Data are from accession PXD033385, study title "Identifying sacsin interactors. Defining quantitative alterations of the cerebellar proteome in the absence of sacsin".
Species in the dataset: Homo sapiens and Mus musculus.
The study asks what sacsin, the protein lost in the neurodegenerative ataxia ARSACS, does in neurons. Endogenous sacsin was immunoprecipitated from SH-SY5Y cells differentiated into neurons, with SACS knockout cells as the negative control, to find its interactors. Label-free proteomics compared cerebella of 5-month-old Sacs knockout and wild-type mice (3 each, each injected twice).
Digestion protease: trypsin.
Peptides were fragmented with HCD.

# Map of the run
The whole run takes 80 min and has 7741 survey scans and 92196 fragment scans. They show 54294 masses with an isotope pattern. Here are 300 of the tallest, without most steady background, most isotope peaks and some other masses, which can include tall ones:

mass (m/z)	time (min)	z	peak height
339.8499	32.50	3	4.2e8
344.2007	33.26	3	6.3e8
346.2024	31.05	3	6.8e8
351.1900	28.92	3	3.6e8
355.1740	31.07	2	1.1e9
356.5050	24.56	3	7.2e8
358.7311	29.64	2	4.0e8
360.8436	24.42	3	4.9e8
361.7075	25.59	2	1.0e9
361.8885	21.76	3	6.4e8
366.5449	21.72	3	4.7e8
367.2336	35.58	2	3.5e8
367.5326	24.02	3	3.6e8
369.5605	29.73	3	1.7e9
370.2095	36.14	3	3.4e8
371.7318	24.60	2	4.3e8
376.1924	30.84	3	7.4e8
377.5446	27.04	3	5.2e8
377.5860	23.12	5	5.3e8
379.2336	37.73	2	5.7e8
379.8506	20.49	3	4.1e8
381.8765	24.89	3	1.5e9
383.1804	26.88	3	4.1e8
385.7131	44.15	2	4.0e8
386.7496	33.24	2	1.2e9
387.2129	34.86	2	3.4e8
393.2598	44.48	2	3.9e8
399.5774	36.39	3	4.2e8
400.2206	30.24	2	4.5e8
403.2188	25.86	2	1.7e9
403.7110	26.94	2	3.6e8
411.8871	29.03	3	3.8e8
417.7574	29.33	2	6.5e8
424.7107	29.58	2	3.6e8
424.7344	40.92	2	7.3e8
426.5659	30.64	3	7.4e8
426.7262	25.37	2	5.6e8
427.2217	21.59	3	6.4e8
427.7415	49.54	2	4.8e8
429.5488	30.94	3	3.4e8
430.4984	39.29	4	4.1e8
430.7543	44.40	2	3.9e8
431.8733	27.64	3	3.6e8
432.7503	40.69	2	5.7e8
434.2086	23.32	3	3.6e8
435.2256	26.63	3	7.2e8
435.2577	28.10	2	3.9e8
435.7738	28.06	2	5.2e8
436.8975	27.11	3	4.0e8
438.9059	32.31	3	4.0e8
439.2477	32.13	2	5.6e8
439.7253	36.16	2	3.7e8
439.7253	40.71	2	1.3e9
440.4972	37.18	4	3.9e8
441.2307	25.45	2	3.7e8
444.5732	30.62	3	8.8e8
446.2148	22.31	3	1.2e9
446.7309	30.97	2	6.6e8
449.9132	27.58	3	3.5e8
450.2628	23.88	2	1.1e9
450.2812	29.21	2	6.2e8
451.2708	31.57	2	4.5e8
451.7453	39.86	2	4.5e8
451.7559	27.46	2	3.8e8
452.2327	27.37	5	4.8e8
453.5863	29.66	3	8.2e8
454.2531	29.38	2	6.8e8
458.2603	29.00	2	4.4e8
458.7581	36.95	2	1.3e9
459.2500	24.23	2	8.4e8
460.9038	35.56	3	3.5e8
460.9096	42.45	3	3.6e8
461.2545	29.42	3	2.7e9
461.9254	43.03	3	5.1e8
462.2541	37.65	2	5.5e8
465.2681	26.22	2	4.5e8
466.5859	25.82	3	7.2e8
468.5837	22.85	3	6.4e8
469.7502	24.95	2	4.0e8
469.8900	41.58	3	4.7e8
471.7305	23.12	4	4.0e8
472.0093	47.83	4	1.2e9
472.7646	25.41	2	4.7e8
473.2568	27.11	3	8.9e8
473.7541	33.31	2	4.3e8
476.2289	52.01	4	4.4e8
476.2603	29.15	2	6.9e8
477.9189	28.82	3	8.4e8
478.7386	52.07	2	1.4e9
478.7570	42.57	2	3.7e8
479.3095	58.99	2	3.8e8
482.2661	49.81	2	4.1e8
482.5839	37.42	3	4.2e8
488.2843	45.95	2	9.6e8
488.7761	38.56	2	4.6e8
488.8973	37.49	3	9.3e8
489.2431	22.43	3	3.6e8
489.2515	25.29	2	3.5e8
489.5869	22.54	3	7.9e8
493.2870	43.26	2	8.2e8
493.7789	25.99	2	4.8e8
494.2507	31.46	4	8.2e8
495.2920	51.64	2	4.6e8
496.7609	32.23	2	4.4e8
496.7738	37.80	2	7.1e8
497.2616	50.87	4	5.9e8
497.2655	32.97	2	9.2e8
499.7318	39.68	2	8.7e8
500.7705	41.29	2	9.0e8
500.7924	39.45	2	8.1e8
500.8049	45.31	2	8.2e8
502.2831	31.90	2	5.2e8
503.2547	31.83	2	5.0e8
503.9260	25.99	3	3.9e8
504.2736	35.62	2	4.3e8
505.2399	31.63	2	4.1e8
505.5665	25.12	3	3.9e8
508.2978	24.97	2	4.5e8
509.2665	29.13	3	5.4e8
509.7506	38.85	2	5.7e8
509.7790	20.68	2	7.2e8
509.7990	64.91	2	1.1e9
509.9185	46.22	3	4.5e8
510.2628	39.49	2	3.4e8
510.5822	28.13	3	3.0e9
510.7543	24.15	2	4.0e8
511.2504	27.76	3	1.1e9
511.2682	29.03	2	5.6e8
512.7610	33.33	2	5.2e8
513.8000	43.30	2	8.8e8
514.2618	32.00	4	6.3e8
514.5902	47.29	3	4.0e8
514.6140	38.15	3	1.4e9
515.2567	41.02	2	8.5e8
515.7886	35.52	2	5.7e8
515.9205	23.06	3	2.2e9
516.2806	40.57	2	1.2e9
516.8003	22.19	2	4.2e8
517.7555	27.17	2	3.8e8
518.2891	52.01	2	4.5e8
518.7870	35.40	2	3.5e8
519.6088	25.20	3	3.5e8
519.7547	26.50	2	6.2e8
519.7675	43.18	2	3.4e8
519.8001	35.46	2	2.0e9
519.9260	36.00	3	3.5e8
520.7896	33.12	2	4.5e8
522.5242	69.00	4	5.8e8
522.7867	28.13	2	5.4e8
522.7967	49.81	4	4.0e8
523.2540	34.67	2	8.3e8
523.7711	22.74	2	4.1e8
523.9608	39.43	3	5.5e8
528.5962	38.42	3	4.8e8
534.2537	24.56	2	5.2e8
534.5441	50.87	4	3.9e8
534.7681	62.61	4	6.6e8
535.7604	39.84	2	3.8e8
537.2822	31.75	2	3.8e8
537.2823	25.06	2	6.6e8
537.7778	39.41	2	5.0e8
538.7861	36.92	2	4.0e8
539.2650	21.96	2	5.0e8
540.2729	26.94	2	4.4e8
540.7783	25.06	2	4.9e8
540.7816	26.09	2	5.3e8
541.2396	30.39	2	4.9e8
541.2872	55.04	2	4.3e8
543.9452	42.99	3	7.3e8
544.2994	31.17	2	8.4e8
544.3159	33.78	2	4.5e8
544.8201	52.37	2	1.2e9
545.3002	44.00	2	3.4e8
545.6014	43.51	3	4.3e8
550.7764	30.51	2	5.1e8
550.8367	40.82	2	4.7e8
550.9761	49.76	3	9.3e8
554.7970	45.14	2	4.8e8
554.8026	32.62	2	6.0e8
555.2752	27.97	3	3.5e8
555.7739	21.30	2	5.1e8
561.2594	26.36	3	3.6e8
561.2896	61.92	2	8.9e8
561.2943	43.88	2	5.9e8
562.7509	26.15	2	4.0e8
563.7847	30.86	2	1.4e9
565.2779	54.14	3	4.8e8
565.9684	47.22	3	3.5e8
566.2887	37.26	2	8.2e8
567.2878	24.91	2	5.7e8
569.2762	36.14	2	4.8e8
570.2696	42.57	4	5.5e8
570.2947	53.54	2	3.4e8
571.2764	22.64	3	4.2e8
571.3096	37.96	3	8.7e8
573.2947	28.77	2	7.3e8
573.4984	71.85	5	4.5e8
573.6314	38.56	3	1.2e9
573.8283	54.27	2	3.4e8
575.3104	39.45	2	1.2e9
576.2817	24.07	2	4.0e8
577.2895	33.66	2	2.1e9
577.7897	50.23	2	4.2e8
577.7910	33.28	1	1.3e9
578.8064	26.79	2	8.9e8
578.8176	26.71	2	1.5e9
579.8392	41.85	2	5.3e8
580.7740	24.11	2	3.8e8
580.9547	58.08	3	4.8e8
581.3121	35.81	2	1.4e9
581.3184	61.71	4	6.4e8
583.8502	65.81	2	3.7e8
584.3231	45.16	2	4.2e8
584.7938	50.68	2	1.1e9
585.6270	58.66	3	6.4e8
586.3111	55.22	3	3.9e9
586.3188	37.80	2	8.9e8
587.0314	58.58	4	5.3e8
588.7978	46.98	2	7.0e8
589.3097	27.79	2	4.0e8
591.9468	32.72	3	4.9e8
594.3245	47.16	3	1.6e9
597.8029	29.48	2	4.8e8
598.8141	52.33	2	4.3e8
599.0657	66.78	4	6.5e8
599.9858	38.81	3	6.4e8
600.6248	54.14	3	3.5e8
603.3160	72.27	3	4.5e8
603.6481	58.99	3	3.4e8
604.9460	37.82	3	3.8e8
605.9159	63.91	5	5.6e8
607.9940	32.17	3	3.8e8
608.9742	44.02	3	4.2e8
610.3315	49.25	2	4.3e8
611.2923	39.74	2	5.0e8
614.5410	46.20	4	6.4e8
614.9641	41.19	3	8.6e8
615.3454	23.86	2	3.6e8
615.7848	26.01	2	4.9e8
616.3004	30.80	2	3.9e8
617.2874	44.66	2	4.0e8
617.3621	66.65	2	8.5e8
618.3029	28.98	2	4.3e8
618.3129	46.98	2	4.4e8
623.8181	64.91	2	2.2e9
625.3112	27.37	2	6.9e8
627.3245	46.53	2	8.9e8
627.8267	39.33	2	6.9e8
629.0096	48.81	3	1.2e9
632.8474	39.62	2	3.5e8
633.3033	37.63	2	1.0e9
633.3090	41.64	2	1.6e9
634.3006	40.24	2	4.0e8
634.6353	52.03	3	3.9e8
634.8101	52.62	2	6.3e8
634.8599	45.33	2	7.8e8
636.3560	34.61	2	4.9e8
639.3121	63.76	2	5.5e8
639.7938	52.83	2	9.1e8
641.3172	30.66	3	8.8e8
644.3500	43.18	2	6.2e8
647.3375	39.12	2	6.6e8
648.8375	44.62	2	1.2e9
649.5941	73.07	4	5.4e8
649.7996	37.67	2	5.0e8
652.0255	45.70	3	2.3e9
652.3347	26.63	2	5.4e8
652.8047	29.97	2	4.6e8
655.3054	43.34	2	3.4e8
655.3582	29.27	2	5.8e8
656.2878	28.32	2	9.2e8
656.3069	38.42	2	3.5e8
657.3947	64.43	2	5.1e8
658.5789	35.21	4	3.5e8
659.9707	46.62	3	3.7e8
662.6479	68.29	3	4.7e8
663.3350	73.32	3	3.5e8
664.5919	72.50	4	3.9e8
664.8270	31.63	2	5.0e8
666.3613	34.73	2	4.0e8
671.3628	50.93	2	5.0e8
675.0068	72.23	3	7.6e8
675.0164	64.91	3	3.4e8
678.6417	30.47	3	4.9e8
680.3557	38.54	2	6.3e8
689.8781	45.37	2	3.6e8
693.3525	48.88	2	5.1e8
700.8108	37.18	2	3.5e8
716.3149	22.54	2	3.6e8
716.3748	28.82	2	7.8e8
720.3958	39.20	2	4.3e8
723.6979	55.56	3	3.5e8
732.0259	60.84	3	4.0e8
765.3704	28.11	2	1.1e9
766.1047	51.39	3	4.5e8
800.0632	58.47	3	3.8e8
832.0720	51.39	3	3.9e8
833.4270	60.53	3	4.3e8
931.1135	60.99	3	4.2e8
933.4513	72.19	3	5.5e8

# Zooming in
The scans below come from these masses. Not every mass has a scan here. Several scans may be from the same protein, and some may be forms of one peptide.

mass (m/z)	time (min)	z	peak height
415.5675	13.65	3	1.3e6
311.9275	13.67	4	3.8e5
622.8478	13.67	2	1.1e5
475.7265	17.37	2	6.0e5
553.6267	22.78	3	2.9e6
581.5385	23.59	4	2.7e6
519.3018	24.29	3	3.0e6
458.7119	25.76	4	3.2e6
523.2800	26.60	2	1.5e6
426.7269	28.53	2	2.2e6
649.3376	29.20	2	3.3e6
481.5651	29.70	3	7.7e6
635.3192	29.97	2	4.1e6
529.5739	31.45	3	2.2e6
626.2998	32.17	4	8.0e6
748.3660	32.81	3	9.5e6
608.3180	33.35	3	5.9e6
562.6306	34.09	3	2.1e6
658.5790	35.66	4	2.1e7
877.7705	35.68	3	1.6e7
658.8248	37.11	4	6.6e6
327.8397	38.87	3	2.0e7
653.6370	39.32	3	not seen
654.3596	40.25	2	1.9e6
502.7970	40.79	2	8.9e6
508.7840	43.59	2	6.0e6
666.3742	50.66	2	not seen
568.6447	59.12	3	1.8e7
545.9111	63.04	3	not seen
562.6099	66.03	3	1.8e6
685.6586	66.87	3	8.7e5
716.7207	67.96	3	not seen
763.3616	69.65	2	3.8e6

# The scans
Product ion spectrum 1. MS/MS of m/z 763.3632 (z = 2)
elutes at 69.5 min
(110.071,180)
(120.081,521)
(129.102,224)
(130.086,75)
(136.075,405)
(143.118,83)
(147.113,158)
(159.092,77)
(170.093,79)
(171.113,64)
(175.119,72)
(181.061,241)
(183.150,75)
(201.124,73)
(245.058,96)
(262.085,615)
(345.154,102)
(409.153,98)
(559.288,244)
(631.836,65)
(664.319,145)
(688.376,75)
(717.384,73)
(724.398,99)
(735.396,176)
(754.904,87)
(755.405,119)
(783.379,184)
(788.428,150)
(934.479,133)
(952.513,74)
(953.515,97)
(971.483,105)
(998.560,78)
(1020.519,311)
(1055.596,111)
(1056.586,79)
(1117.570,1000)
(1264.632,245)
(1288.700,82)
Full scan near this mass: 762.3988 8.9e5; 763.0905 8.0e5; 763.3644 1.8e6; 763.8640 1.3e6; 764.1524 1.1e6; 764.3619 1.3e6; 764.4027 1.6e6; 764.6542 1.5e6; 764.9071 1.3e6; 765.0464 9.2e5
Shortlist:
1. NM(+15.99)FPPNLVEACFK: 0.75
Source protein: Excitatory amino acid transporter 1 (Slc1a3, P56564) (or a close relative), if the peptide is right
Annotation:
- y1, 147.113
- y9, 1020.519
- y10, 1117.570
- y10^2, 559.288
- y11, 1264.632
- b2, 262.085
- b3, 409.153
- y1-18, 129.102
- y1-17, 130.086
- b2-17, 245.058
- b3-64, 345.154
- immonium F, 120.081

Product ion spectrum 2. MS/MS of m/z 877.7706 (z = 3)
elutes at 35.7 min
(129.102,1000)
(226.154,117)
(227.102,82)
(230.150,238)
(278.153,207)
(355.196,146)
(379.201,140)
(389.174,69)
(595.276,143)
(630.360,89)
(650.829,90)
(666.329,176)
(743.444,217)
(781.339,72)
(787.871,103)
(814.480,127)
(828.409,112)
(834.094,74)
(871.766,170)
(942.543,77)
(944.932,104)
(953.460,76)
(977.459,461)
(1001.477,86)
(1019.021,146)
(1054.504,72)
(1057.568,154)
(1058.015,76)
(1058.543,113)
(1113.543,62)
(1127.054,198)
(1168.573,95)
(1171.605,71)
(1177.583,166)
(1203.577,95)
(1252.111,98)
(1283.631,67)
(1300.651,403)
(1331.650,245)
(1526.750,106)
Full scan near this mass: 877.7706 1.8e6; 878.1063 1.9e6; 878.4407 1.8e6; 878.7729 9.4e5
Shortlist:
1. KPYQLIAQDNEPEKPVADSETKM: 0.99
Source protein: Excitatory amino acid transporter 1 (Slc1a3, P56564)
Annotation:
- y2, 278.153
- y3, 379.201
- y5, 595.276
- y7, 781.339
- y9, 977.459
- y12, 1331.650
- y12^2, 666.329
- y14^2, 787.871
- y17^2, 944.932
- y18^2, 1001.477
- y19^2, 1058.015
- y21^2, 1203.577
- y22^2, 1252.111
- b2, 226.154
- b5, 630.360
- b6, 743.444
- b7, 814.480
- b8, 942.543
- b9, 1057.568
- b10, 1171.605
- b11, 1300.651
- b11^2, 650.829
- b13, 1526.750
- b18^2, 1019.021
- b20^2, 1127.054
- b21^2, 1177.583
- y20-17^2, 1113.543
- b11-17, 1283.631
- b21-18^2, 1168.573
- prec-18^3, 871.766
- internal EP, 227.102
- internal TK, 230.150
- internal PEK, 355.196

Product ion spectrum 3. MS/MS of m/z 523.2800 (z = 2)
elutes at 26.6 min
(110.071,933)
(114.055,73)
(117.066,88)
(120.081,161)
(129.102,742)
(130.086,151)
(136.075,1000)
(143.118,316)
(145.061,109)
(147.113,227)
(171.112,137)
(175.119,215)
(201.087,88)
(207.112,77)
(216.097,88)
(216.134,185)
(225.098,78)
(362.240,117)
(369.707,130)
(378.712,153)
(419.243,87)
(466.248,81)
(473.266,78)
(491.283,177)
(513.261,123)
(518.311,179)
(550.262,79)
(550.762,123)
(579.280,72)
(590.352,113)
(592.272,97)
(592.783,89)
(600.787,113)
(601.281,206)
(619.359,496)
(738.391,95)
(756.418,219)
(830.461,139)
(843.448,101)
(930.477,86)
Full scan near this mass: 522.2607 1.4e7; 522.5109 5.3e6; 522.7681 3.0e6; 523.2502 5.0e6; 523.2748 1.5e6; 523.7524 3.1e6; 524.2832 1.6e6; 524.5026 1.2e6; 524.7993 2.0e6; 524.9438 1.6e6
Shortlist:
1. SQELDVQVK: 0.40
Source protein: Extended synaptotagmin-1 (Esyt1, Q3U7R1), if the peptide is right
Annotation:
- y1, 147.113
- y7, 830.461
- b2, 216.097
- y1-18, 129.102
- y1-17, 130.086

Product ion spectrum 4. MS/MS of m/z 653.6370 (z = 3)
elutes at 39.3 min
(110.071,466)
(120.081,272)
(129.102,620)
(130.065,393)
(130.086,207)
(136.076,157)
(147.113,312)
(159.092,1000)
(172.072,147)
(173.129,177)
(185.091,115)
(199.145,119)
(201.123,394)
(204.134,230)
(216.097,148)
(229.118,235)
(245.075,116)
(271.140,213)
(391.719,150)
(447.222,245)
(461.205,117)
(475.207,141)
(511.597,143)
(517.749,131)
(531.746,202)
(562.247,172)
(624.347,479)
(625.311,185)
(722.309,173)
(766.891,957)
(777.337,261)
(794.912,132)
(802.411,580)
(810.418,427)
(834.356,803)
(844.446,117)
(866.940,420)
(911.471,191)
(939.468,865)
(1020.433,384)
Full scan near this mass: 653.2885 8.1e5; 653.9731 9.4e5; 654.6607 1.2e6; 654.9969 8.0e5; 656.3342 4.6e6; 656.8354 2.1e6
Shortlist:
1. VVRGPDWEWGSQDGGEGK: 0.99
Source protein: E3 ubiquitin-protein ligase MIB2 (Mib2, Q8R516)
Annotation:
- y1, 147.113
- y2, 204.134
- y5, 447.222
- y6, 562.247
- y8, 777.337
- y9, 834.356
- y10, 1020.433
- b2, 199.145
- b6, 624.347
- b7, 810.418
- b8, 939.468
- y1-18, 129.102
- y1-17, 130.086
- a8, 911.471
- internal SQ, 216.097
- immonium W, 159.092

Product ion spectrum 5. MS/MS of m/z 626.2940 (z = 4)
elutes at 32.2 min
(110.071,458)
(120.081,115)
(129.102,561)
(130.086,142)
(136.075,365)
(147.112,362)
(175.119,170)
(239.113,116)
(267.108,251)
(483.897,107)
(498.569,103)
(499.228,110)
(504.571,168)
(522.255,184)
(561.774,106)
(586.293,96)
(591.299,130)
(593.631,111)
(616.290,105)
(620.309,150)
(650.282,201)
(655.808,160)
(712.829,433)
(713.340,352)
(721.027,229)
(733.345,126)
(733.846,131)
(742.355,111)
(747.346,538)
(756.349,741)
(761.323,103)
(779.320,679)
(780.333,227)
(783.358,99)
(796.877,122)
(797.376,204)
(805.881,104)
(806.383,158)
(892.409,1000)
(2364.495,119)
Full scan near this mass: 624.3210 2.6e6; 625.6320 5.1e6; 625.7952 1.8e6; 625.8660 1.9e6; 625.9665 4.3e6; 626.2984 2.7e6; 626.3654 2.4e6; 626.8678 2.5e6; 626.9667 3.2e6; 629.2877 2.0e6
Shortlist:
1. HELKN(+0.98)RDVEMGNSVIEENEMK: 0.90
Source protein: Excitatory amino acid transporter 1 (Slc1a3, P56564)
Annotation:
- y1, 147.112
- y5, 650.282
- y6, 779.320
- y7, 892.409
- b2, 267.108
- b9^2, 561.774
- b11^2, 655.808
- b12^2, 712.829
- b13^2, 756.349
- b13^3, 504.571
- b14^2, 805.881
- b19^3, 742.355
- y1-18, 129.102
- y1-17, 130.086
- y6-18, 761.323
- y11-18^2, 616.290
- b13-18^2, 747.346
- b14-18^2, 796.877
- b14-17^2, 797.376
- a2, 239.113
- immonium H, 110.071
- b14^2 iso1, 806.383

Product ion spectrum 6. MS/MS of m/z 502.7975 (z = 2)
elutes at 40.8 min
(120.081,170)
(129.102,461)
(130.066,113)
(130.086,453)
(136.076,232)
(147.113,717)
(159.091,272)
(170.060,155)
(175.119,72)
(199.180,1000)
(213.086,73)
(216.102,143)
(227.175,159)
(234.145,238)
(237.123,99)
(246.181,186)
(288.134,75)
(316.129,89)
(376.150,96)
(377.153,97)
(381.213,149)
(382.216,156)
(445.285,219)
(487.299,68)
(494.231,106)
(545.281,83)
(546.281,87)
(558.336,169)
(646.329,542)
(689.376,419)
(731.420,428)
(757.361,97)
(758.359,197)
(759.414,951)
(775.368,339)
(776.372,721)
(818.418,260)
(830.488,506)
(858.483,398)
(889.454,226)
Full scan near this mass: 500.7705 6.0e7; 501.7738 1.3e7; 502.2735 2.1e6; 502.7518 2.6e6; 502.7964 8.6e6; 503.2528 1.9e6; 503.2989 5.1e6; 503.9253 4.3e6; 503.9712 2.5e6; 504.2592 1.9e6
Shortlist:
1. DRFLGGLVK: 0.99
Source protein: Extended synaptotagmin-1 (Esyt1, Q3U7R1)
Annotation:
- y1, 147.113
- y2, 246.181
- y8^2, 445.285
- b6, 646.329
- b7, 759.414
- b8, 858.483
- y1-18, 129.102
- y1-17, 130.086
- a7, 731.420
- a8, 830.488
- immonium F, 120.081
Apparently also in the isolation window: WEMAAQLR [z=2] - y1 175.119, b2 316.129, y4 487.299, y5 558.336, y6 689.376, y7 818.418

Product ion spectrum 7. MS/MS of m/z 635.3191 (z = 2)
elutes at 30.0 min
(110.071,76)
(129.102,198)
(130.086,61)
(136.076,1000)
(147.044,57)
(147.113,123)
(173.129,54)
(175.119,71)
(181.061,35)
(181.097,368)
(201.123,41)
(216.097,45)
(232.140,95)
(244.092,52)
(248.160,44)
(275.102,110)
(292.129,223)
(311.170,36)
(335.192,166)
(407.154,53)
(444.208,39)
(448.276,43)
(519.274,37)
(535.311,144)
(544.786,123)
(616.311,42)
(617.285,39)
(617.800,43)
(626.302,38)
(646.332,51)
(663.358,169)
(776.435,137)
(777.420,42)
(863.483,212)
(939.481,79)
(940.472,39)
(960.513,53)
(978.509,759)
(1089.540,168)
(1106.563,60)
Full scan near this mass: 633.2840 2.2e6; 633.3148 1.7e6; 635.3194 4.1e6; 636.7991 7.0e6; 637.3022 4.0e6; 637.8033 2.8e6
Shortlist:
1. YQDSLQSISTK: 0.99
Source protein: Nesprin-1 (Syne1, Q6ZWR6)
Annotation:
- y1, 147.113
- y2, 248.160
- y3, 335.192
- y4, 448.276
- y5, 535.311
- y8, 863.483
- y9, 978.509
- y10, 1106.563
- b2, 292.129
- b3, 407.154
- y1-18, 129.102
- y1-17, 130.086
- y10-17, 1089.540
- y10-18^2, 544.786
- b2-17, 275.102
- internal SL-28, 173.129
- internal SL, 201.123
- internal QS, 216.097
- internal QD, 244.092
- internal QDSL, 444.208
- immonium Y, 136.076

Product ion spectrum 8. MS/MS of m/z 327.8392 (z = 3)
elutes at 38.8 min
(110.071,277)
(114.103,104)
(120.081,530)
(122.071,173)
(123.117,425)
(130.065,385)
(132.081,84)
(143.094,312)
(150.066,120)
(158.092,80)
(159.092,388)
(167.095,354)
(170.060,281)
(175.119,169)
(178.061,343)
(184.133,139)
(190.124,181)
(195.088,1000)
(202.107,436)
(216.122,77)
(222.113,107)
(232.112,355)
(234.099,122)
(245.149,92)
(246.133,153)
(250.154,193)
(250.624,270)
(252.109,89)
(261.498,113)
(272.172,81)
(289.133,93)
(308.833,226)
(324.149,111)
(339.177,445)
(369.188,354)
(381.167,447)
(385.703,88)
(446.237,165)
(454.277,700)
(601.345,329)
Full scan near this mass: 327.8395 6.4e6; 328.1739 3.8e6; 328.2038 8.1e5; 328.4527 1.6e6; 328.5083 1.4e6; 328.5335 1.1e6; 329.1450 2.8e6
Shortlist:
1. GHWFLS(-18.01)PR: 0.90
Source protein: Phytanoyl-CoA hydroxylase-interacting protein (Phyhip, Q8K0S0) (or a close relative)
Annotation:
- y1, 175.119
- y2, 272.172
- y4, 454.277
- y5, 601.345
- y7^3, 308.833
- b2, 195.088
- b3, 381.167
- y1-17, 158.092
- y6-17^2, 385.703
- a2, 167.095
- immonium H, 110.071
- immonium F, 120.081
- immonium W, 159.092

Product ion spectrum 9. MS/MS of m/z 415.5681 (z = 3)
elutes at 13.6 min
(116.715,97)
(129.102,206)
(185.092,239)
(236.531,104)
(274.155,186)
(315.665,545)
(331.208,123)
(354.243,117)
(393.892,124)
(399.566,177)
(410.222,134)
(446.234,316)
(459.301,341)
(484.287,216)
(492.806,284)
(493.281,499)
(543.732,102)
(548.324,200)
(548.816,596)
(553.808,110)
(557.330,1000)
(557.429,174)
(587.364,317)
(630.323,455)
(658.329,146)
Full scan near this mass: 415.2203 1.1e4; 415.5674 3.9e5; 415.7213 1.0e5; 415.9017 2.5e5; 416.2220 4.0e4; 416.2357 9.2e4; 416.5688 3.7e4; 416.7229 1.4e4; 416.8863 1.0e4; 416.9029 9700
Shortlist:
1. MERLQQGVRK: 0.90
Source protein: Excitatory amino acid transporter 1 (Slc1a3, P56564)
Annotation:
- y4, 459.301
- y5, 587.364
- y8^2, 492.806
- y9^2, 557.330
- b5, 658.329
- y1-18, 129.102
- y8-17^2, 484.287
- y9-18^2, 548.324
- y9-17^2, 548.816

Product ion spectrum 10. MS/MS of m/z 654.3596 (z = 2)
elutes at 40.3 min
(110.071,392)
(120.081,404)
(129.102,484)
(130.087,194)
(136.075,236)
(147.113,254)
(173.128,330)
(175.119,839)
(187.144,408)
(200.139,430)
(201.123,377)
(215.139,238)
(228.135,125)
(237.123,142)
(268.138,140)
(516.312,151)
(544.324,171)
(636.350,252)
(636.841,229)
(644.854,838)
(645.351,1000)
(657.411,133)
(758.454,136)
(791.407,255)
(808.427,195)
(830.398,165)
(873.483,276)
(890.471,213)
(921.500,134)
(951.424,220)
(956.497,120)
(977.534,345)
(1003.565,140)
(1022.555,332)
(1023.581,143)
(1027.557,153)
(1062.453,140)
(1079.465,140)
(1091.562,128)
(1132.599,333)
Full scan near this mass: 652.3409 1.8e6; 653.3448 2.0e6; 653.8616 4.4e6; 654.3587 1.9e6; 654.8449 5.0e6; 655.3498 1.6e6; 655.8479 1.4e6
Shortlist:
1. QRTLYEVLER picked at isotope +1: 0.99
Source protein: Nesprin-1 (Syne1, Q6ZWR6)
Annotation:
- y1, 175.119
- y4, 516.312
- y5, 645.351
- y6, 808.427
- y7, 921.500
- y8, 1022.555
- b6, 791.407
- b7, 890.471
- b8, 1003.565
- b9, 1132.599
- b2-17, 268.138
- prec-18^2, 644.854
- internal TL-28, 187.144
- internal TL, 215.139
- immonium Y, 136.075

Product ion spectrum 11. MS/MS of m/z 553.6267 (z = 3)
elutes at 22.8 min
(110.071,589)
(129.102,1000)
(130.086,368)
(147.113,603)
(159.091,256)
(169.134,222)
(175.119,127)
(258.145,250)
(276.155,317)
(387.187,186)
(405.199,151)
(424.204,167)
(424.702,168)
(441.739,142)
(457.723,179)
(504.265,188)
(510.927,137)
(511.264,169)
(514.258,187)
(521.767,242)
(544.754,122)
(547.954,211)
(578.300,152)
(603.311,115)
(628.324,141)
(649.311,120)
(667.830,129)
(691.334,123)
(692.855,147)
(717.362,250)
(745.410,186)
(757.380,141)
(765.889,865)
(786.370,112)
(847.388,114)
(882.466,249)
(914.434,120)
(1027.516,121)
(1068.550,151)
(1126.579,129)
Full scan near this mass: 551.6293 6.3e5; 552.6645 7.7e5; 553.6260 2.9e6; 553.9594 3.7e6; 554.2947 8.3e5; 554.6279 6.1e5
Shortlist:
1. KPVEHWHQLVEEK: 0.99
Source protein: Synaptotagmin-3 (Syt3, O35681)
Annotation:
- y1, 147.113
- y2, 276.155
- y3, 405.199
- y4, 504.265
- y6, 745.410
- y7, 882.466
- y7^2, 441.739
- y8, 1068.550
- y9^2, 603.311
- y10^2, 667.830
- y11^2, 717.362
- y12^2, 765.889
- y12^3, 510.927
- b8^2, 521.767
- b9^2, 578.300
- y1-18, 129.102
- y1-17, 130.086
- y2-18, 258.145
- y3-18, 387.187
- y12-17^2, 757.380
- prec-17^3, 547.954
- internal PVEHW, 649.311
- internal PVEHWH, 786.370
- immonium H, 110.071
- immonium W, 159.091
- y12^3 iso1, 511.264

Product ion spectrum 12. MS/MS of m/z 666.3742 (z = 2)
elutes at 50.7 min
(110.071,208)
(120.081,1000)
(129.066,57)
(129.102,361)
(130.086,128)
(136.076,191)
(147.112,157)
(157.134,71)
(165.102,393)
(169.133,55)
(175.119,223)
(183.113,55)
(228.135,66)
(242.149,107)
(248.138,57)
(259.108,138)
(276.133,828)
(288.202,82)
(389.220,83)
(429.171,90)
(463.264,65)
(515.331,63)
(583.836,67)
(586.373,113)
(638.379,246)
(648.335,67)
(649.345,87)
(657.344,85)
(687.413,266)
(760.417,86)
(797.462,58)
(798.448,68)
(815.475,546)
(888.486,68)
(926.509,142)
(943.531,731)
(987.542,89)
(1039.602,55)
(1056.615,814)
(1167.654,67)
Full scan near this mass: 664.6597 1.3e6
Shortlist:
1. FQIQQTANILR: 0.99
Source protein: Nesprin-1 (Syne1, Q6ZWR6)
Annotation:
- y1, 175.119
- y2, 288.202
- y4, 515.331
- y5, 586.373
- y6, 687.413
- y7, 815.475
- y8, 943.531
- y9, 1056.615
- b2, 276.133
- b3, 389.220
- y7-18, 797.462
- y7-17, 798.448
- y8-17, 926.509
- y8-18^2, 463.264
- y9-17, 1039.602
- y10-17, 1167.654
- y10-18^2, 583.836
- b2-17, 259.108
- a2, 248.138
- internal NI, 228.135
- internal QI, 242.149
- immonium F, 120.081

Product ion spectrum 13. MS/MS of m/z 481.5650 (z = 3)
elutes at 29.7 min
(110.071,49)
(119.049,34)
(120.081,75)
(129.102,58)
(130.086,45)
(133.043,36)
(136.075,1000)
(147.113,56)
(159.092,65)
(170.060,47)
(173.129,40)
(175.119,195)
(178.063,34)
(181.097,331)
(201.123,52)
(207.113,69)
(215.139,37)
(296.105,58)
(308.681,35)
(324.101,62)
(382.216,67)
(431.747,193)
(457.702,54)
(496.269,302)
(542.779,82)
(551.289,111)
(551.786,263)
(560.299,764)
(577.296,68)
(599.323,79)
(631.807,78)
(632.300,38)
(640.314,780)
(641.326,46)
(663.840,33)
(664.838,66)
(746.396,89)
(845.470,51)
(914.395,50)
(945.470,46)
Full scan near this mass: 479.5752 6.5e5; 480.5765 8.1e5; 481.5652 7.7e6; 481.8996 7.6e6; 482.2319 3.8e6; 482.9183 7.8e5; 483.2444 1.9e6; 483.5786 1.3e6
Shortlist:
1. YC(+57.02)QEVFGRVER: 0.99
Source protein: Nesprin-1 (Syne1, Q6ZWR6)
Annotation:
- y1, 175.119
- y5^2, 308.681
- y6^2, 382.216
- y7^2, 431.747
- y8^2, 496.269
- y9^2, 560.299
- y10^2, 640.314
- b2, 324.101
- y5-17, 599.323
- y6-17, 746.396
- y7-17, 845.470
- y9-18^2, 551.289
- y9-17^2, 551.786
- y10-17^2, 631.807
- a2, 296.105
- immonium F, 120.081
- immonium C(cam), 133.043
- immonium Y, 136.075

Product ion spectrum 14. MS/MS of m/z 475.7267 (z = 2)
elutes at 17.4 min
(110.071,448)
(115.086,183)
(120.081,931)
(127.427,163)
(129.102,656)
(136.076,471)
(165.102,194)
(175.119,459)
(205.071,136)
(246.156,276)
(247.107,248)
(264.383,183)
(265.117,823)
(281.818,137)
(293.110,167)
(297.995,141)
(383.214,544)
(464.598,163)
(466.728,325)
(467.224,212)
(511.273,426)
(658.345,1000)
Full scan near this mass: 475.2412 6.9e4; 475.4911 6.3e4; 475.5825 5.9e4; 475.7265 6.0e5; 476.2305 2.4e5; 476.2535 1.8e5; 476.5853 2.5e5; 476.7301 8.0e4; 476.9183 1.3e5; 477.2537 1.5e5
Shortlist:
1. EYFQHAR: 0.99
Source protein: Phytanoyl-CoA hydroxylase-interacting protein (Phyhip, Q8K0S0)
Annotation:
- y1, 175.119
- y2, 246.156
- y3, 383.214
- y4, 511.273
- y5, 658.345
- b2, 293.110
- a2, 265.117
- prec-18^2, 466.728
- immonium H, 110.071
- immonium F, 120.081
- immonium Y, 136.076

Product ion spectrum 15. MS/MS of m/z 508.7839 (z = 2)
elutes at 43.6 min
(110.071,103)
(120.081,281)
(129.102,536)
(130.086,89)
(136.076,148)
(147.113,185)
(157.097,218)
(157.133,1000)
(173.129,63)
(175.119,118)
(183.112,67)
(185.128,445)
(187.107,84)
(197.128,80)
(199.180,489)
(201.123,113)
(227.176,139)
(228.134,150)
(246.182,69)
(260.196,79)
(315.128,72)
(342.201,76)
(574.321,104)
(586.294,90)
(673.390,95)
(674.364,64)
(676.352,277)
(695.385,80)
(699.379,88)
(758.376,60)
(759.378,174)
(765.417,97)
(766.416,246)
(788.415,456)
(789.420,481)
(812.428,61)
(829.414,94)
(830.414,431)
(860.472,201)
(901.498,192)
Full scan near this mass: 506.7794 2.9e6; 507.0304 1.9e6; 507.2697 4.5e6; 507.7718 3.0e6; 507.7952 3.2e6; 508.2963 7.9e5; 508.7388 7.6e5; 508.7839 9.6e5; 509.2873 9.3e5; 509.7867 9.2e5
Shortlist:
1. GVALSLDDVK: 0.99
Source protein: Acid-sensing ion channel 1 (Asic1, Q6NXK8)
Annotation:
- y1, 147.113
- y2, 246.182
- y6, 676.352
- y8, 860.472
- b2, 157.097
- b3, 228.134
- y1-17, 130.086
- a2, 129.102

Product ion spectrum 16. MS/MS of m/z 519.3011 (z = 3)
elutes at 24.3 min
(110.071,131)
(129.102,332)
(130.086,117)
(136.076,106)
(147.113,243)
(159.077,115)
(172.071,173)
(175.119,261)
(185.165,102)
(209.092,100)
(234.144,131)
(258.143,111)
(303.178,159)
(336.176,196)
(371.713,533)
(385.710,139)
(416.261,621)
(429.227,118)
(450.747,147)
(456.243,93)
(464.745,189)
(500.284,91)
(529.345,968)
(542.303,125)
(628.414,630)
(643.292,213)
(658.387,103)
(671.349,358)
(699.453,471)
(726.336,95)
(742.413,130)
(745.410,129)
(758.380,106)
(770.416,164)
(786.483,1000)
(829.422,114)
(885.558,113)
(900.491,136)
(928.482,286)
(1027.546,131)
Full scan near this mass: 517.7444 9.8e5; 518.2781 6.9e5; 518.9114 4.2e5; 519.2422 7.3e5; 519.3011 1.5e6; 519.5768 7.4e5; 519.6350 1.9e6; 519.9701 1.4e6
Shortlist:
1. RKQEEVSAVIIQR: 0.98
Source protein: Sodium channel protein type 1 subunit alpha (Scn1a, A2APX8)
Annotation:
- y1, 175.119
- y2, 303.178
- y3, 416.261
- y4, 529.345
- y5, 628.414
- y6, 699.453
- y7, 786.483
- y8, 885.558
- b4, 542.303
- b5, 671.349
- b5^2, 336.176
- b6, 770.416
- b6^2, 385.710
- b7^2, 429.227
- b8, 928.482
- b8^2, 464.745
- b9, 1027.546
- a8, 900.491
- internal SA, 159.077
- internal VSA, 258.143

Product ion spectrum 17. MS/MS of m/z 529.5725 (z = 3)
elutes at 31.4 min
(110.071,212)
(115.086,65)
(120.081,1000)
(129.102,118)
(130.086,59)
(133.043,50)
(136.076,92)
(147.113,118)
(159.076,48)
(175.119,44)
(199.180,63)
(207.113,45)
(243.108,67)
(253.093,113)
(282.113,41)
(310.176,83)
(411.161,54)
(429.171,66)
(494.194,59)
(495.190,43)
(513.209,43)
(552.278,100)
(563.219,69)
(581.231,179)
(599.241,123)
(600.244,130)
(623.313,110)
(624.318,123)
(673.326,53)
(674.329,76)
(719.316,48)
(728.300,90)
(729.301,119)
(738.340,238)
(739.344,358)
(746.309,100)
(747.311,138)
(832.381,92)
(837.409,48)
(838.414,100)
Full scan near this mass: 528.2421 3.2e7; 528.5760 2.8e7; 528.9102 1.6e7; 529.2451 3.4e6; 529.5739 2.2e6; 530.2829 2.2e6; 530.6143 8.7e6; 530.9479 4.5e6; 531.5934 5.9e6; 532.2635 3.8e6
Shortlist:
1. AAC(+57.02)DEINGHLMEAR: 0.60
Source protein: Nesprin-1 (Syne1, Q6ZWR6), if the peptide is right
Annotation:
- y1, 175.119
- y6-17, 739.344
- a2, 115.086
- immonium H, 110.071
- immonium C(cam), 133.043

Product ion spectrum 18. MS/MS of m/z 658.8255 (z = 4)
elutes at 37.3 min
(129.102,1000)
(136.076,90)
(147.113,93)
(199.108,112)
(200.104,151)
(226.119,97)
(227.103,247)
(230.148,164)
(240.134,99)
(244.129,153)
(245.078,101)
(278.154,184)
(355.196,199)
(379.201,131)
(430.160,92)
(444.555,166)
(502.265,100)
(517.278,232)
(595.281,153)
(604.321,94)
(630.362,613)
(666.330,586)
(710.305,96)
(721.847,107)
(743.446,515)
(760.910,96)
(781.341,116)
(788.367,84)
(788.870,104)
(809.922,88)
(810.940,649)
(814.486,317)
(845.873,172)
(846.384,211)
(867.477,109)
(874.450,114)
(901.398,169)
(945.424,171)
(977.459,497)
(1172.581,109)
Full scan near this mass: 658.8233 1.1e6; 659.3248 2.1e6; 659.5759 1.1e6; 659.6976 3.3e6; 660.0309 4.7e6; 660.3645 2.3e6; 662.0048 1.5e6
Relative to scan 2, this peptide measures about 0.98 Da heavier. Shared peaks include that scan's b6, b7, y2, y3, y5, y7, y9 and y12^2. Shifted by that mass, divided by the ion's charge: scan 2's b10 to 1172.581, y14^2 to 788.367, y17^2 to 945.424.
Shortlist:
1. KPYQLIAQDN(+0.98)EPEKPVADSETKM: 0.98
Source protein: Excitatory amino acid transporter 1 (Slc1a3, P56564)
Annotation:
- y2, 278.154
- y3, 379.201
- y5, 595.281
- y6, 710.305
- y7, 781.341
- y9, 977.459
- y12^2, 666.330
- y12^3, 444.555
- y14^2, 788.367
- y15^2, 845.873
- y17^2, 945.424
- b4, 517.278
- b5, 630.362
- b6, 743.446
- b7, 814.486
- b10, 1172.581
- y13-18^2, 721.847
- y16-17^2, 901.398
- internal EP-28, 199.108
- internal AQ, 200.104
- internal EP, 227.103
- internal TK, 230.148
- internal N(+0.98)E, 245.078
- internal PEK, 355.196
- internal AQDN(+0.98), 430.160
- internal PYQL, 502.265
- immonium Y, 136.076
- y14^2 iso1, 788.870

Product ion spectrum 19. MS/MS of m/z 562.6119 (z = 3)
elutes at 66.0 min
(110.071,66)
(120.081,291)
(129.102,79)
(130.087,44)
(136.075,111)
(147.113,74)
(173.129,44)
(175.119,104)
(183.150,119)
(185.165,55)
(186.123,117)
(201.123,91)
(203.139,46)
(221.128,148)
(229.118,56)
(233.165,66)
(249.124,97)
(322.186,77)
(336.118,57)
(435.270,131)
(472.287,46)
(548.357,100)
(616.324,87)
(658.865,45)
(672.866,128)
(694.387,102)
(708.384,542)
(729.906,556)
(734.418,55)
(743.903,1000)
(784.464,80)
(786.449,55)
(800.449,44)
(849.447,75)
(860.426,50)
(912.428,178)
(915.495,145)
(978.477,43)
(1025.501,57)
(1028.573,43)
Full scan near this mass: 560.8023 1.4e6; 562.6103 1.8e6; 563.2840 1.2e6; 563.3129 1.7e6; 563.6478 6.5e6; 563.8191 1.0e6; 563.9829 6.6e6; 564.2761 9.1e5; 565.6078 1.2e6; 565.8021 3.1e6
Shortlist:
1. FLTC(+57.02)SVEDGELIFR: 0.99
Source protein: Phytanoyl-CoA hydroxylase-interacting protein (Phyhip, Q8K0S0)
Annotation:
- y1, 175.119
- y2, 322.186
- y3, 435.270
- y4, 548.357
- y6, 734.418
- y7, 849.447
- y8, 978.477
- a2, 233.165
- immonium F, 120.081

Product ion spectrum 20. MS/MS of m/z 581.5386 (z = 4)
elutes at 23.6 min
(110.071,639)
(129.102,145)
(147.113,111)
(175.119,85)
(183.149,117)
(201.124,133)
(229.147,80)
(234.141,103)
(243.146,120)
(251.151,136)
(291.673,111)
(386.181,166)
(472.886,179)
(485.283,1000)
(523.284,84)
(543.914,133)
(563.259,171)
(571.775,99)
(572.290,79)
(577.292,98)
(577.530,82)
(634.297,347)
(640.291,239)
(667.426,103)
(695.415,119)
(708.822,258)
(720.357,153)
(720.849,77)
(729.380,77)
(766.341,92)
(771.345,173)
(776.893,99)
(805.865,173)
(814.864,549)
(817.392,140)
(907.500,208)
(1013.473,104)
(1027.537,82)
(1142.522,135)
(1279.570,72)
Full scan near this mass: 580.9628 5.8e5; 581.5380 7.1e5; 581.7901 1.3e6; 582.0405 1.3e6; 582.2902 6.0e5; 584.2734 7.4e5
Shortlist:
1. RLSQPLPDHHEELHAEQMR: 0.99
Source protein: Nesprin-1 (Syne1, Q6ZWR6)
Annotation:
- y1, 175.119
- y4, 563.259
- y5, 634.297
- y6, 771.345
- y6^2, 386.181
- y8, 1013.473
- y9, 1142.522
- y9^2, 571.775
- y10, 1279.570
- y10^2, 640.291
- y11^2, 708.822
- y11^3, 472.886
- y12^2, 766.341
- y13^2, 814.864
- b4, 485.283
- b4^2, 243.146
- b5^2, 291.673
- b6, 695.415
- b8, 907.500
- b12^2, 720.357
- b13^2, 776.893
- y13-18^2, 805.865
- b4-18^2, 234.141
- b9-17, 1027.537
- a6, 667.426
- prec-17^4, 577.292
- internal LS, 201.124
- internal LH, 251.151
- immonium H, 110.071

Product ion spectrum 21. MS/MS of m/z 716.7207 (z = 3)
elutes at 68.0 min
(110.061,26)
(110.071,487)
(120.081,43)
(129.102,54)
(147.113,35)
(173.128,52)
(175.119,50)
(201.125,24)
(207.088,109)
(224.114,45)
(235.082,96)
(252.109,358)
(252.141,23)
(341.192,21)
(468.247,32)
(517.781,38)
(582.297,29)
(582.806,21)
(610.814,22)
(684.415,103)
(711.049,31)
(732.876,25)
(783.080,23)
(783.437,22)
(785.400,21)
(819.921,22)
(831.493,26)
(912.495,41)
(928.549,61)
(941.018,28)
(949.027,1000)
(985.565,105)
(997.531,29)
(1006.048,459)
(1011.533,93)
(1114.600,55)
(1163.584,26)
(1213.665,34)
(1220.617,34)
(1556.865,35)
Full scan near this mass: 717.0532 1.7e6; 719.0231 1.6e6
Shortlist:
1. HNPSRPVFVEGPFPLWLR: 0.99
Source protein: Evolutionarily conserved signaling intermediate in Toll pathway, mitochondrial (Ecsit, Q9QZH6)
Annotation:
- y1, 175.119
- y5, 684.415
- y6, 831.493
- y7, 928.549
- y8, 985.565
- y9, 1114.600
- y10, 1213.665
- y13, 1556.865
- y16^2, 949.027
- y17^2, 1006.048
- b2, 252.109
- b8^2, 468.247
- b9^2, 517.781
- b10, 1163.584
- b10^2, 582.297
- b11, 1220.617
- b11^2, 610.814
- b13^2, 732.876
- y17-17^2, 997.531
- b2-17, 235.082
- a2, 224.114
- prec-17^3, 711.049
- internal PSR, 341.192
- immonium H, 110.071
- immonium F, 120.081

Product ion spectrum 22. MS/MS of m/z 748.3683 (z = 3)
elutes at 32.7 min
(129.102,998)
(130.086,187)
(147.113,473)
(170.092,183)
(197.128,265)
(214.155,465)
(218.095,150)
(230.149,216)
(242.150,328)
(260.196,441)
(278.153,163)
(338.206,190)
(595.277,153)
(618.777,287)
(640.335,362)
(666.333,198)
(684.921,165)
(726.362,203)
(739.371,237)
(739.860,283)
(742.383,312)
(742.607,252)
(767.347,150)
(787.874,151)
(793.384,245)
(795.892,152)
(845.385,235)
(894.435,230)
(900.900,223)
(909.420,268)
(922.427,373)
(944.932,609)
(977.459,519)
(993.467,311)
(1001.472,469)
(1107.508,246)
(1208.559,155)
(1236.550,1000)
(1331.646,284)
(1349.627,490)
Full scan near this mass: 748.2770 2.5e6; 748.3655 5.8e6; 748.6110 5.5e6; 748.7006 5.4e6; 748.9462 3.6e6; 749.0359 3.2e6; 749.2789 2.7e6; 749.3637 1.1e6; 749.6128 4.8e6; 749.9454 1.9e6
Compared with scan 2, the neutral mass is about 388.21 Da lighter. Recurring here: scan 2's y2, y5, y9, y12, y12^2, y14^2, y17^2 and y18^2. Shifted by that mass: that scan's b5 to 242.150 (b2 here).
Shortlist:
1. QLIAQDNEPEKPVADSETKM: 0.90
Source protein: Excitatory amino acid transporter 1 (Slc1a3, P56564)
Annotation:
- y2, 278.153
- y5, 595.277
- y9, 977.459
- y12, 1331.646
- y12^2, 666.333
- y14^2, 787.874
- y15^2, 845.385
- y16^2, 909.420
- y17^2, 944.932
- y18^2, 1001.472
- b2, 242.150
- y16-17^2, 900.900
- b3-17, 338.206
- b8-18, 894.435
- a2, 214.155

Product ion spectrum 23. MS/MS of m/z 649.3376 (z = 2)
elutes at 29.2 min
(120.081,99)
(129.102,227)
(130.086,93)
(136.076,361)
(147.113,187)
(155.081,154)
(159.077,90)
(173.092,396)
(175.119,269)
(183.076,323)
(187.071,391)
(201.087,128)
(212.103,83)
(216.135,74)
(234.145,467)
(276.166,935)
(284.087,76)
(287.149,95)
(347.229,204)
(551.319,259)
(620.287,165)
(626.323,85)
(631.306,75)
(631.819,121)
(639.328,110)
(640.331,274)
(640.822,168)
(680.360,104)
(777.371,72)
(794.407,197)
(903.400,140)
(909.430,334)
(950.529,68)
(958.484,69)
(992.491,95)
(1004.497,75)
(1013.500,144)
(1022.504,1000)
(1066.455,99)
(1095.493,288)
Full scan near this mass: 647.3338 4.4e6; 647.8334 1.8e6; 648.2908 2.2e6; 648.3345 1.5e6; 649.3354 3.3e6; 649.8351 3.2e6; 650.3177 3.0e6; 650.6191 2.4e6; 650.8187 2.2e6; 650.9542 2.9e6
Shortlist:
1. QRGFVVGYDTR: 0.90
Source protein: Glucose 1,6-bisphosphate synthase (Pgm2l1, Q8CAA7)
Annotation:
- y1, 175.119
- y2, 276.166
- y9, 1013.500
- b9, 1022.504
- b9-18, 1004.497
- prec-18^2, 640.331
- prec-17^2, 640.822
- immonium F, 120.081
- immonium Y, 136.076

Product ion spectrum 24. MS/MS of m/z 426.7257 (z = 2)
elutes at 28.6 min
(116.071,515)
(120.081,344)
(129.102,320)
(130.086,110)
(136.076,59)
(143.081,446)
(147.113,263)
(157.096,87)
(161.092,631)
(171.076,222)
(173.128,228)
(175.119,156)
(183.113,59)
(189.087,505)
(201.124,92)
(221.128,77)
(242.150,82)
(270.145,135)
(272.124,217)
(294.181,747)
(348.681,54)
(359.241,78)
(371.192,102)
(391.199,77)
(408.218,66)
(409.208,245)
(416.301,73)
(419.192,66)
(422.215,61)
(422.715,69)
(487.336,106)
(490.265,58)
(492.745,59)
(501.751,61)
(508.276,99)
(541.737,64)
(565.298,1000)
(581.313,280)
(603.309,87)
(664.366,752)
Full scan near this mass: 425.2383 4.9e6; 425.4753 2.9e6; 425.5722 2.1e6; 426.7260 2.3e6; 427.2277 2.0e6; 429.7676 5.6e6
Shortlist:
1. STVGVDFK: 0.99
Source protein: Ras-related protein Rab-12 (Rab12, P35283)
Annotation:
- y1, 147.113
- y2, 294.181
- y3, 409.208
- y4, 508.276
- y5, 565.298
- y6, 664.366
- b2, 189.087
- y1-18, 129.102
- y1-17, 130.086
- y3-18, 391.199
- y4-18, 490.265
- b2-18, 171.076
- b3-18, 270.145
- a2, 161.092
- internal VG, 157.096
- internal TV-28, 173.128
- internal TV-18, 183.113
- internal TV, 201.124
- internal GVD, 272.124
- internal VGVD, 371.192
- internal GVDF, 419.192
- immonium F, 120.081

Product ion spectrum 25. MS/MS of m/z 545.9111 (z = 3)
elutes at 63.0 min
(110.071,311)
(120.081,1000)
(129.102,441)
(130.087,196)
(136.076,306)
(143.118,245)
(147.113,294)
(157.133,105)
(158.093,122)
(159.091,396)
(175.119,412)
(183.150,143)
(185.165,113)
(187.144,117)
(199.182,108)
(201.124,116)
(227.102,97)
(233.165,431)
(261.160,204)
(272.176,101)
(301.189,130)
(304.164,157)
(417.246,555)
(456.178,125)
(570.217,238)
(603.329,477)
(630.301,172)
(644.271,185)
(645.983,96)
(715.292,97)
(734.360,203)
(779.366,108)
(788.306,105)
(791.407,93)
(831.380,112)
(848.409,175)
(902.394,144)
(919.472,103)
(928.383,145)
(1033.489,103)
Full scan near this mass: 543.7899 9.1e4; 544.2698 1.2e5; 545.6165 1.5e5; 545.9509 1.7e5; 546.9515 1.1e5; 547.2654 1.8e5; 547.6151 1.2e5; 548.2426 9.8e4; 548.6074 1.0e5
Shortlist:
1. NPDNEFANMWIER: 0.99
Source protein: Dedicator of cytokinesis protein 1 (Dock1, Q8BUR4)
Annotation:
- y1, 175.119
- y2, 304.164
- y3, 417.246
- y4, 603.329
- y5, 734.360
- y6, 848.409
- b5, 570.217
- b7, 788.306
- y1-17, 158.093
- y6-17, 831.380
- immonium F, 120.081
- immonium W, 159.091

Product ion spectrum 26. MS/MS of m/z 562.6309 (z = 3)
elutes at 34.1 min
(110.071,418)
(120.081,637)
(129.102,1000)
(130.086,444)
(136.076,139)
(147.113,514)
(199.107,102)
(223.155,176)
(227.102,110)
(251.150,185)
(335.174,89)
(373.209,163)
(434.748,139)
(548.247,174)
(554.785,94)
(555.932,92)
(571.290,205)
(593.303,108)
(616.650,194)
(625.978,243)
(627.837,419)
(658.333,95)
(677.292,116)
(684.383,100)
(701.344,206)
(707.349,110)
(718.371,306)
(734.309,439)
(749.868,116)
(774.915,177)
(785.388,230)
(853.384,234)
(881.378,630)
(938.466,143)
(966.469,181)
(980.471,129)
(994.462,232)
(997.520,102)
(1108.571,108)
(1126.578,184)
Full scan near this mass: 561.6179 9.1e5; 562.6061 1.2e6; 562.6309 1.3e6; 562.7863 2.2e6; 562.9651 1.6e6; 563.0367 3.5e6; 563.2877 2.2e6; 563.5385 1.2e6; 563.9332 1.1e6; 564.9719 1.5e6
Shortlist:
1. HLYELNRTNPIGMK: 0.90
Source protein: Ubiquitin carboxyl-terminal hydrolase 32 (USP32, Q8NFA0, Homo sapiens) (or a close relative)
Annotation:
- y1, 147.113
- y3, 335.174
- y12^2, 718.371
- y13^2, 774.915
- b2, 251.150
- b9^2, 571.290
- y1-18, 129.102
- y1-17, 130.086
- y11-18^2, 627.837
- a2, 223.155
- immonium H, 110.071
- immonium Y, 136.076
Apparently also in the isolation window: FREDEGFIKEEERPLPEK [z=4] - y3 373.209, b4 548.247, b5 677.292, b6 734.309, b7 881.378, b8 994.462, y9 1126.578

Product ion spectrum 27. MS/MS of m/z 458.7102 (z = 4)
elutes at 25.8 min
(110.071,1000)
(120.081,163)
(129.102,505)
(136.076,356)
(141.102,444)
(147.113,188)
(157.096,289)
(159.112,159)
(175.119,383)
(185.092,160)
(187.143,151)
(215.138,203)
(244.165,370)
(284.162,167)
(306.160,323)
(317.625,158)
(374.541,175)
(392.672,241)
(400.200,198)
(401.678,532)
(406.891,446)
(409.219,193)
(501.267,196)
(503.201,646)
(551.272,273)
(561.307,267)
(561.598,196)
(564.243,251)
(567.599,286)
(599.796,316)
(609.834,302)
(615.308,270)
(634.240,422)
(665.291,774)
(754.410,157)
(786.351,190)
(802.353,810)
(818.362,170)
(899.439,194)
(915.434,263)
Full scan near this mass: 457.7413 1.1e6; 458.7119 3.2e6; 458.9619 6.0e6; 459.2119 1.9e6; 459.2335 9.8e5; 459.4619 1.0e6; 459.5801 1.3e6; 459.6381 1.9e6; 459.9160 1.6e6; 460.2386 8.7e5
Shortlist:
1. MCRQDPSVLHTEEMR: 0.99
Source protein: Hsc70-interacting protein (St13, Q99L47)
Annotation:
- y1, 175.119
- y2, 306.160
- y4, 564.243
- y5, 665.291
- y6, 802.353
- y6^2, 401.678
- y7, 915.434
- y9^2, 551.272
- y10^2, 599.796
- y10^3, 400.200
- y14^3, 567.599
- b5, 634.240
- b5^2, 317.625
- y6-18^2, 392.672
- internal PS-28, 157.096
- internal PS, 185.092
- internal PSV, 284.162
- internal CRQD, 503.201
- immonium H, 110.071

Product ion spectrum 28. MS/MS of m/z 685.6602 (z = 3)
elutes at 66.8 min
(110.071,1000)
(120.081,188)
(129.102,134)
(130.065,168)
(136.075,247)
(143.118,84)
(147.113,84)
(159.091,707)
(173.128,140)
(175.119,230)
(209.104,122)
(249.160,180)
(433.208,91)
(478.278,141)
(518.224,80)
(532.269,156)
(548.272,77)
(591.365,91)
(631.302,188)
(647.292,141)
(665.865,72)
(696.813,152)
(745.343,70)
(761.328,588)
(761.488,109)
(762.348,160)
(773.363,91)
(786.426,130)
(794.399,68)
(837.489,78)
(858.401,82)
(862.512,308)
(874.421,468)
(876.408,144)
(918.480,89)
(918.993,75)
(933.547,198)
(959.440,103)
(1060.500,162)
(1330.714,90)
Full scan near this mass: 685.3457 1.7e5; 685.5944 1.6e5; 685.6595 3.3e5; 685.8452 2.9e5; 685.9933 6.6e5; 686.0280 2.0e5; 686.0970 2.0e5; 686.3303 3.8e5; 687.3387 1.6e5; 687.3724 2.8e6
Shortlist:
1. LYDGVSATSTWLNDVEER: 0.90
Source protein: Nesprin-1 (Syne1, Q6ZWR6)
Annotation:
- y1, 175.119
- y3, 433.208
- y4, 532.269
- y5, 647.292
- y6, 761.328
- y7, 874.421
- y8, 1060.500
- b5, 548.272
- y13-18^2, 745.343
- b9-18, 876.408
- a2, 249.160
- immonium Y, 136.075
- immonium W, 159.091

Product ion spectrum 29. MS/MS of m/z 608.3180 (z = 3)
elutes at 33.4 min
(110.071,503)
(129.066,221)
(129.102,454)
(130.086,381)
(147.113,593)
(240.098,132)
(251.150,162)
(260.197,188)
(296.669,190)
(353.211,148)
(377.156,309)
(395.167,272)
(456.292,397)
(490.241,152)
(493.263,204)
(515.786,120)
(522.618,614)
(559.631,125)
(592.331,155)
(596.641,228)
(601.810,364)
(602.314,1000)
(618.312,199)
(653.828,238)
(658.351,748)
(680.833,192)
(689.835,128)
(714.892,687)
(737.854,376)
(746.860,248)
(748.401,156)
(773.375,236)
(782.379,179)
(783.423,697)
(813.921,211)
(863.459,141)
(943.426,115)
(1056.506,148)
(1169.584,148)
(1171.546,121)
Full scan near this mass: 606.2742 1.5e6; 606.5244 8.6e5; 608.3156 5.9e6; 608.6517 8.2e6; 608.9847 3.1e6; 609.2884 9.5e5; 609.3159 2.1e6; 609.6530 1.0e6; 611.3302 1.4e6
Shortlist:
1. EQHLLGDRNSVENALK: 0.99
Source protein: Nesprin-1 (Syne1, Q6ZWR6)
Annotation:
- y1, 147.113
- y2, 260.197
- y9^2, 515.786
- y11^2, 601.810
- y12^2, 658.351
- y13^2, 714.892
- y14^2, 783.423
- y14^3, 522.618
- b3, 395.167
- b12^2, 689.835
- b13^2, 746.860
- b14^2, 782.379
- y1-18, 129.102
- y1-17, 130.086
- b2-18, 240.098
- b3-18, 377.156
- b4-18, 490.241
- b12-18^2, 680.833
- b13-18^2, 737.854
- b14-18^2, 773.375
- prec-18^3, 602.314
- internal HL, 251.150
- immonium H, 110.071

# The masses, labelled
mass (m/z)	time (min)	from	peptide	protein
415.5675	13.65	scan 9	MERLQQGVRK	Slc1a3
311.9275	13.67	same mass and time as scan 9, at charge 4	MERLQQGVRK	Slc1a3
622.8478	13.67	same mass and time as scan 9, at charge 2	MERLQQGVRK	Slc1a3
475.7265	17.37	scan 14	EYFQHAR	Phyhip
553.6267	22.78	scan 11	KPVEHWHQLVEEK	Syt3
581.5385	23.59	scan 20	RLSQPLPDHHEELHAEQMR	Syne1
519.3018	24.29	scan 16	RKQEEVSAVIIQR	Scn1a
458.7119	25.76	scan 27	MCRQDPSVLHTEEMR	St13
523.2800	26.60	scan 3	SQELDVQVK (only a guess)	Esyt1, if the peptide is right
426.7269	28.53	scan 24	STVGVDFK	Rab12
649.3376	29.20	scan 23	QRGFVVGYDTR	Pgm2l1
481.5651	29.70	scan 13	YC(+57.02)QEVFGRVER	Syne1
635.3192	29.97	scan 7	YQDSLQSISTK	Syne1
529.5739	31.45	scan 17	AAC(+57.02)DEINGHLMEAR (uncertain)	Syne1, if the peptide is right
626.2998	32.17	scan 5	HELKN(+0.98)RDVEMGNSVIEENEMK	Slc1a3
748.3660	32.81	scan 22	QLIAQDNEPEKPVADSETKM	Slc1a3
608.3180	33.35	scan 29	EQHLLGDRNSVENALK	Syne1
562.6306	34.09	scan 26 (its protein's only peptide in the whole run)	HLYELNRTNPIGMK	USP32 (or a close relative) (rests on one peptide)
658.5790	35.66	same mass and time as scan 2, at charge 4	KPYQLIAQDNEPEKPVADSETKM	Slc1a3
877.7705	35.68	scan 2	KPYQLIAQDNEPEKPVADSETKM	Slc1a3
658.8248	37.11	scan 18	KPYQLIAQDN(+0.98)EPEKPVADSETKM	Slc1a3
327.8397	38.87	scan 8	GHWFLS(-18.01)PR	Phyhip (or a close relative)
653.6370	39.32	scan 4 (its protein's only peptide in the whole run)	VVRGPDWEWGSQDGGEGK	Mib2 (rests on one peptide)
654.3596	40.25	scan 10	QRTLYEVLER picked at isotope +1	Syne1
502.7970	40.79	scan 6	DRFLGGLVK	Esyt1
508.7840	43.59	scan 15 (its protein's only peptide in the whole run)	GVALSLDDVK	Asic1 (rests on one peptide)
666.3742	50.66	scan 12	FQIQQTANILR	Syne1
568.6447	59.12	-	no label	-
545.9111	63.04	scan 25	NPDNEFANMWIER	Dock1
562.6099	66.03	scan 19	FLTC(+57.02)SVEDGELIFR	Phyhip
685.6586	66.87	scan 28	LYDGVSATSTWLNDVEER	Syne1
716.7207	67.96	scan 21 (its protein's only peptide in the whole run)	HNPSRPVFVEGPFPLWLR	Ecsit (rests on one peptide)
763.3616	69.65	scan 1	NM(+15.99)FPPNLVEACFK (uncertain)	Slc1a3 (or a close relative), if the peptide is right

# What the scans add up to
- Scans 2, 5, 9, 18 and 22: 4 peptides of Excitatory amino acid transporter 1 (Slc1a3, P56564). These scans cover residues 15-24 and 500-543 of its 543 residues. Scan 1 may belong here too.
- Scans 7, 10, 12, 13, 20, 28 and 29: 7 peptides of Nesprin-1 (Syne1, Q6ZWR6). These scans cover residues 5964-5973, 5977-5987, 6386-6403, 7050-7065, 7698-7716, 8198-8208 and 8350-8360 of its 8799 residues. Scan 17 may belong here too.
- Scans 8, 14 and 19: 3 peptides of Phytanoyl-CoA hydroxylase-interacting protein (Phyhip, Q8K0S0). These scans cover residues 74-81, 147-153 and 264-277 of its 330 residues. 1 of the peptides could also come from a close relative.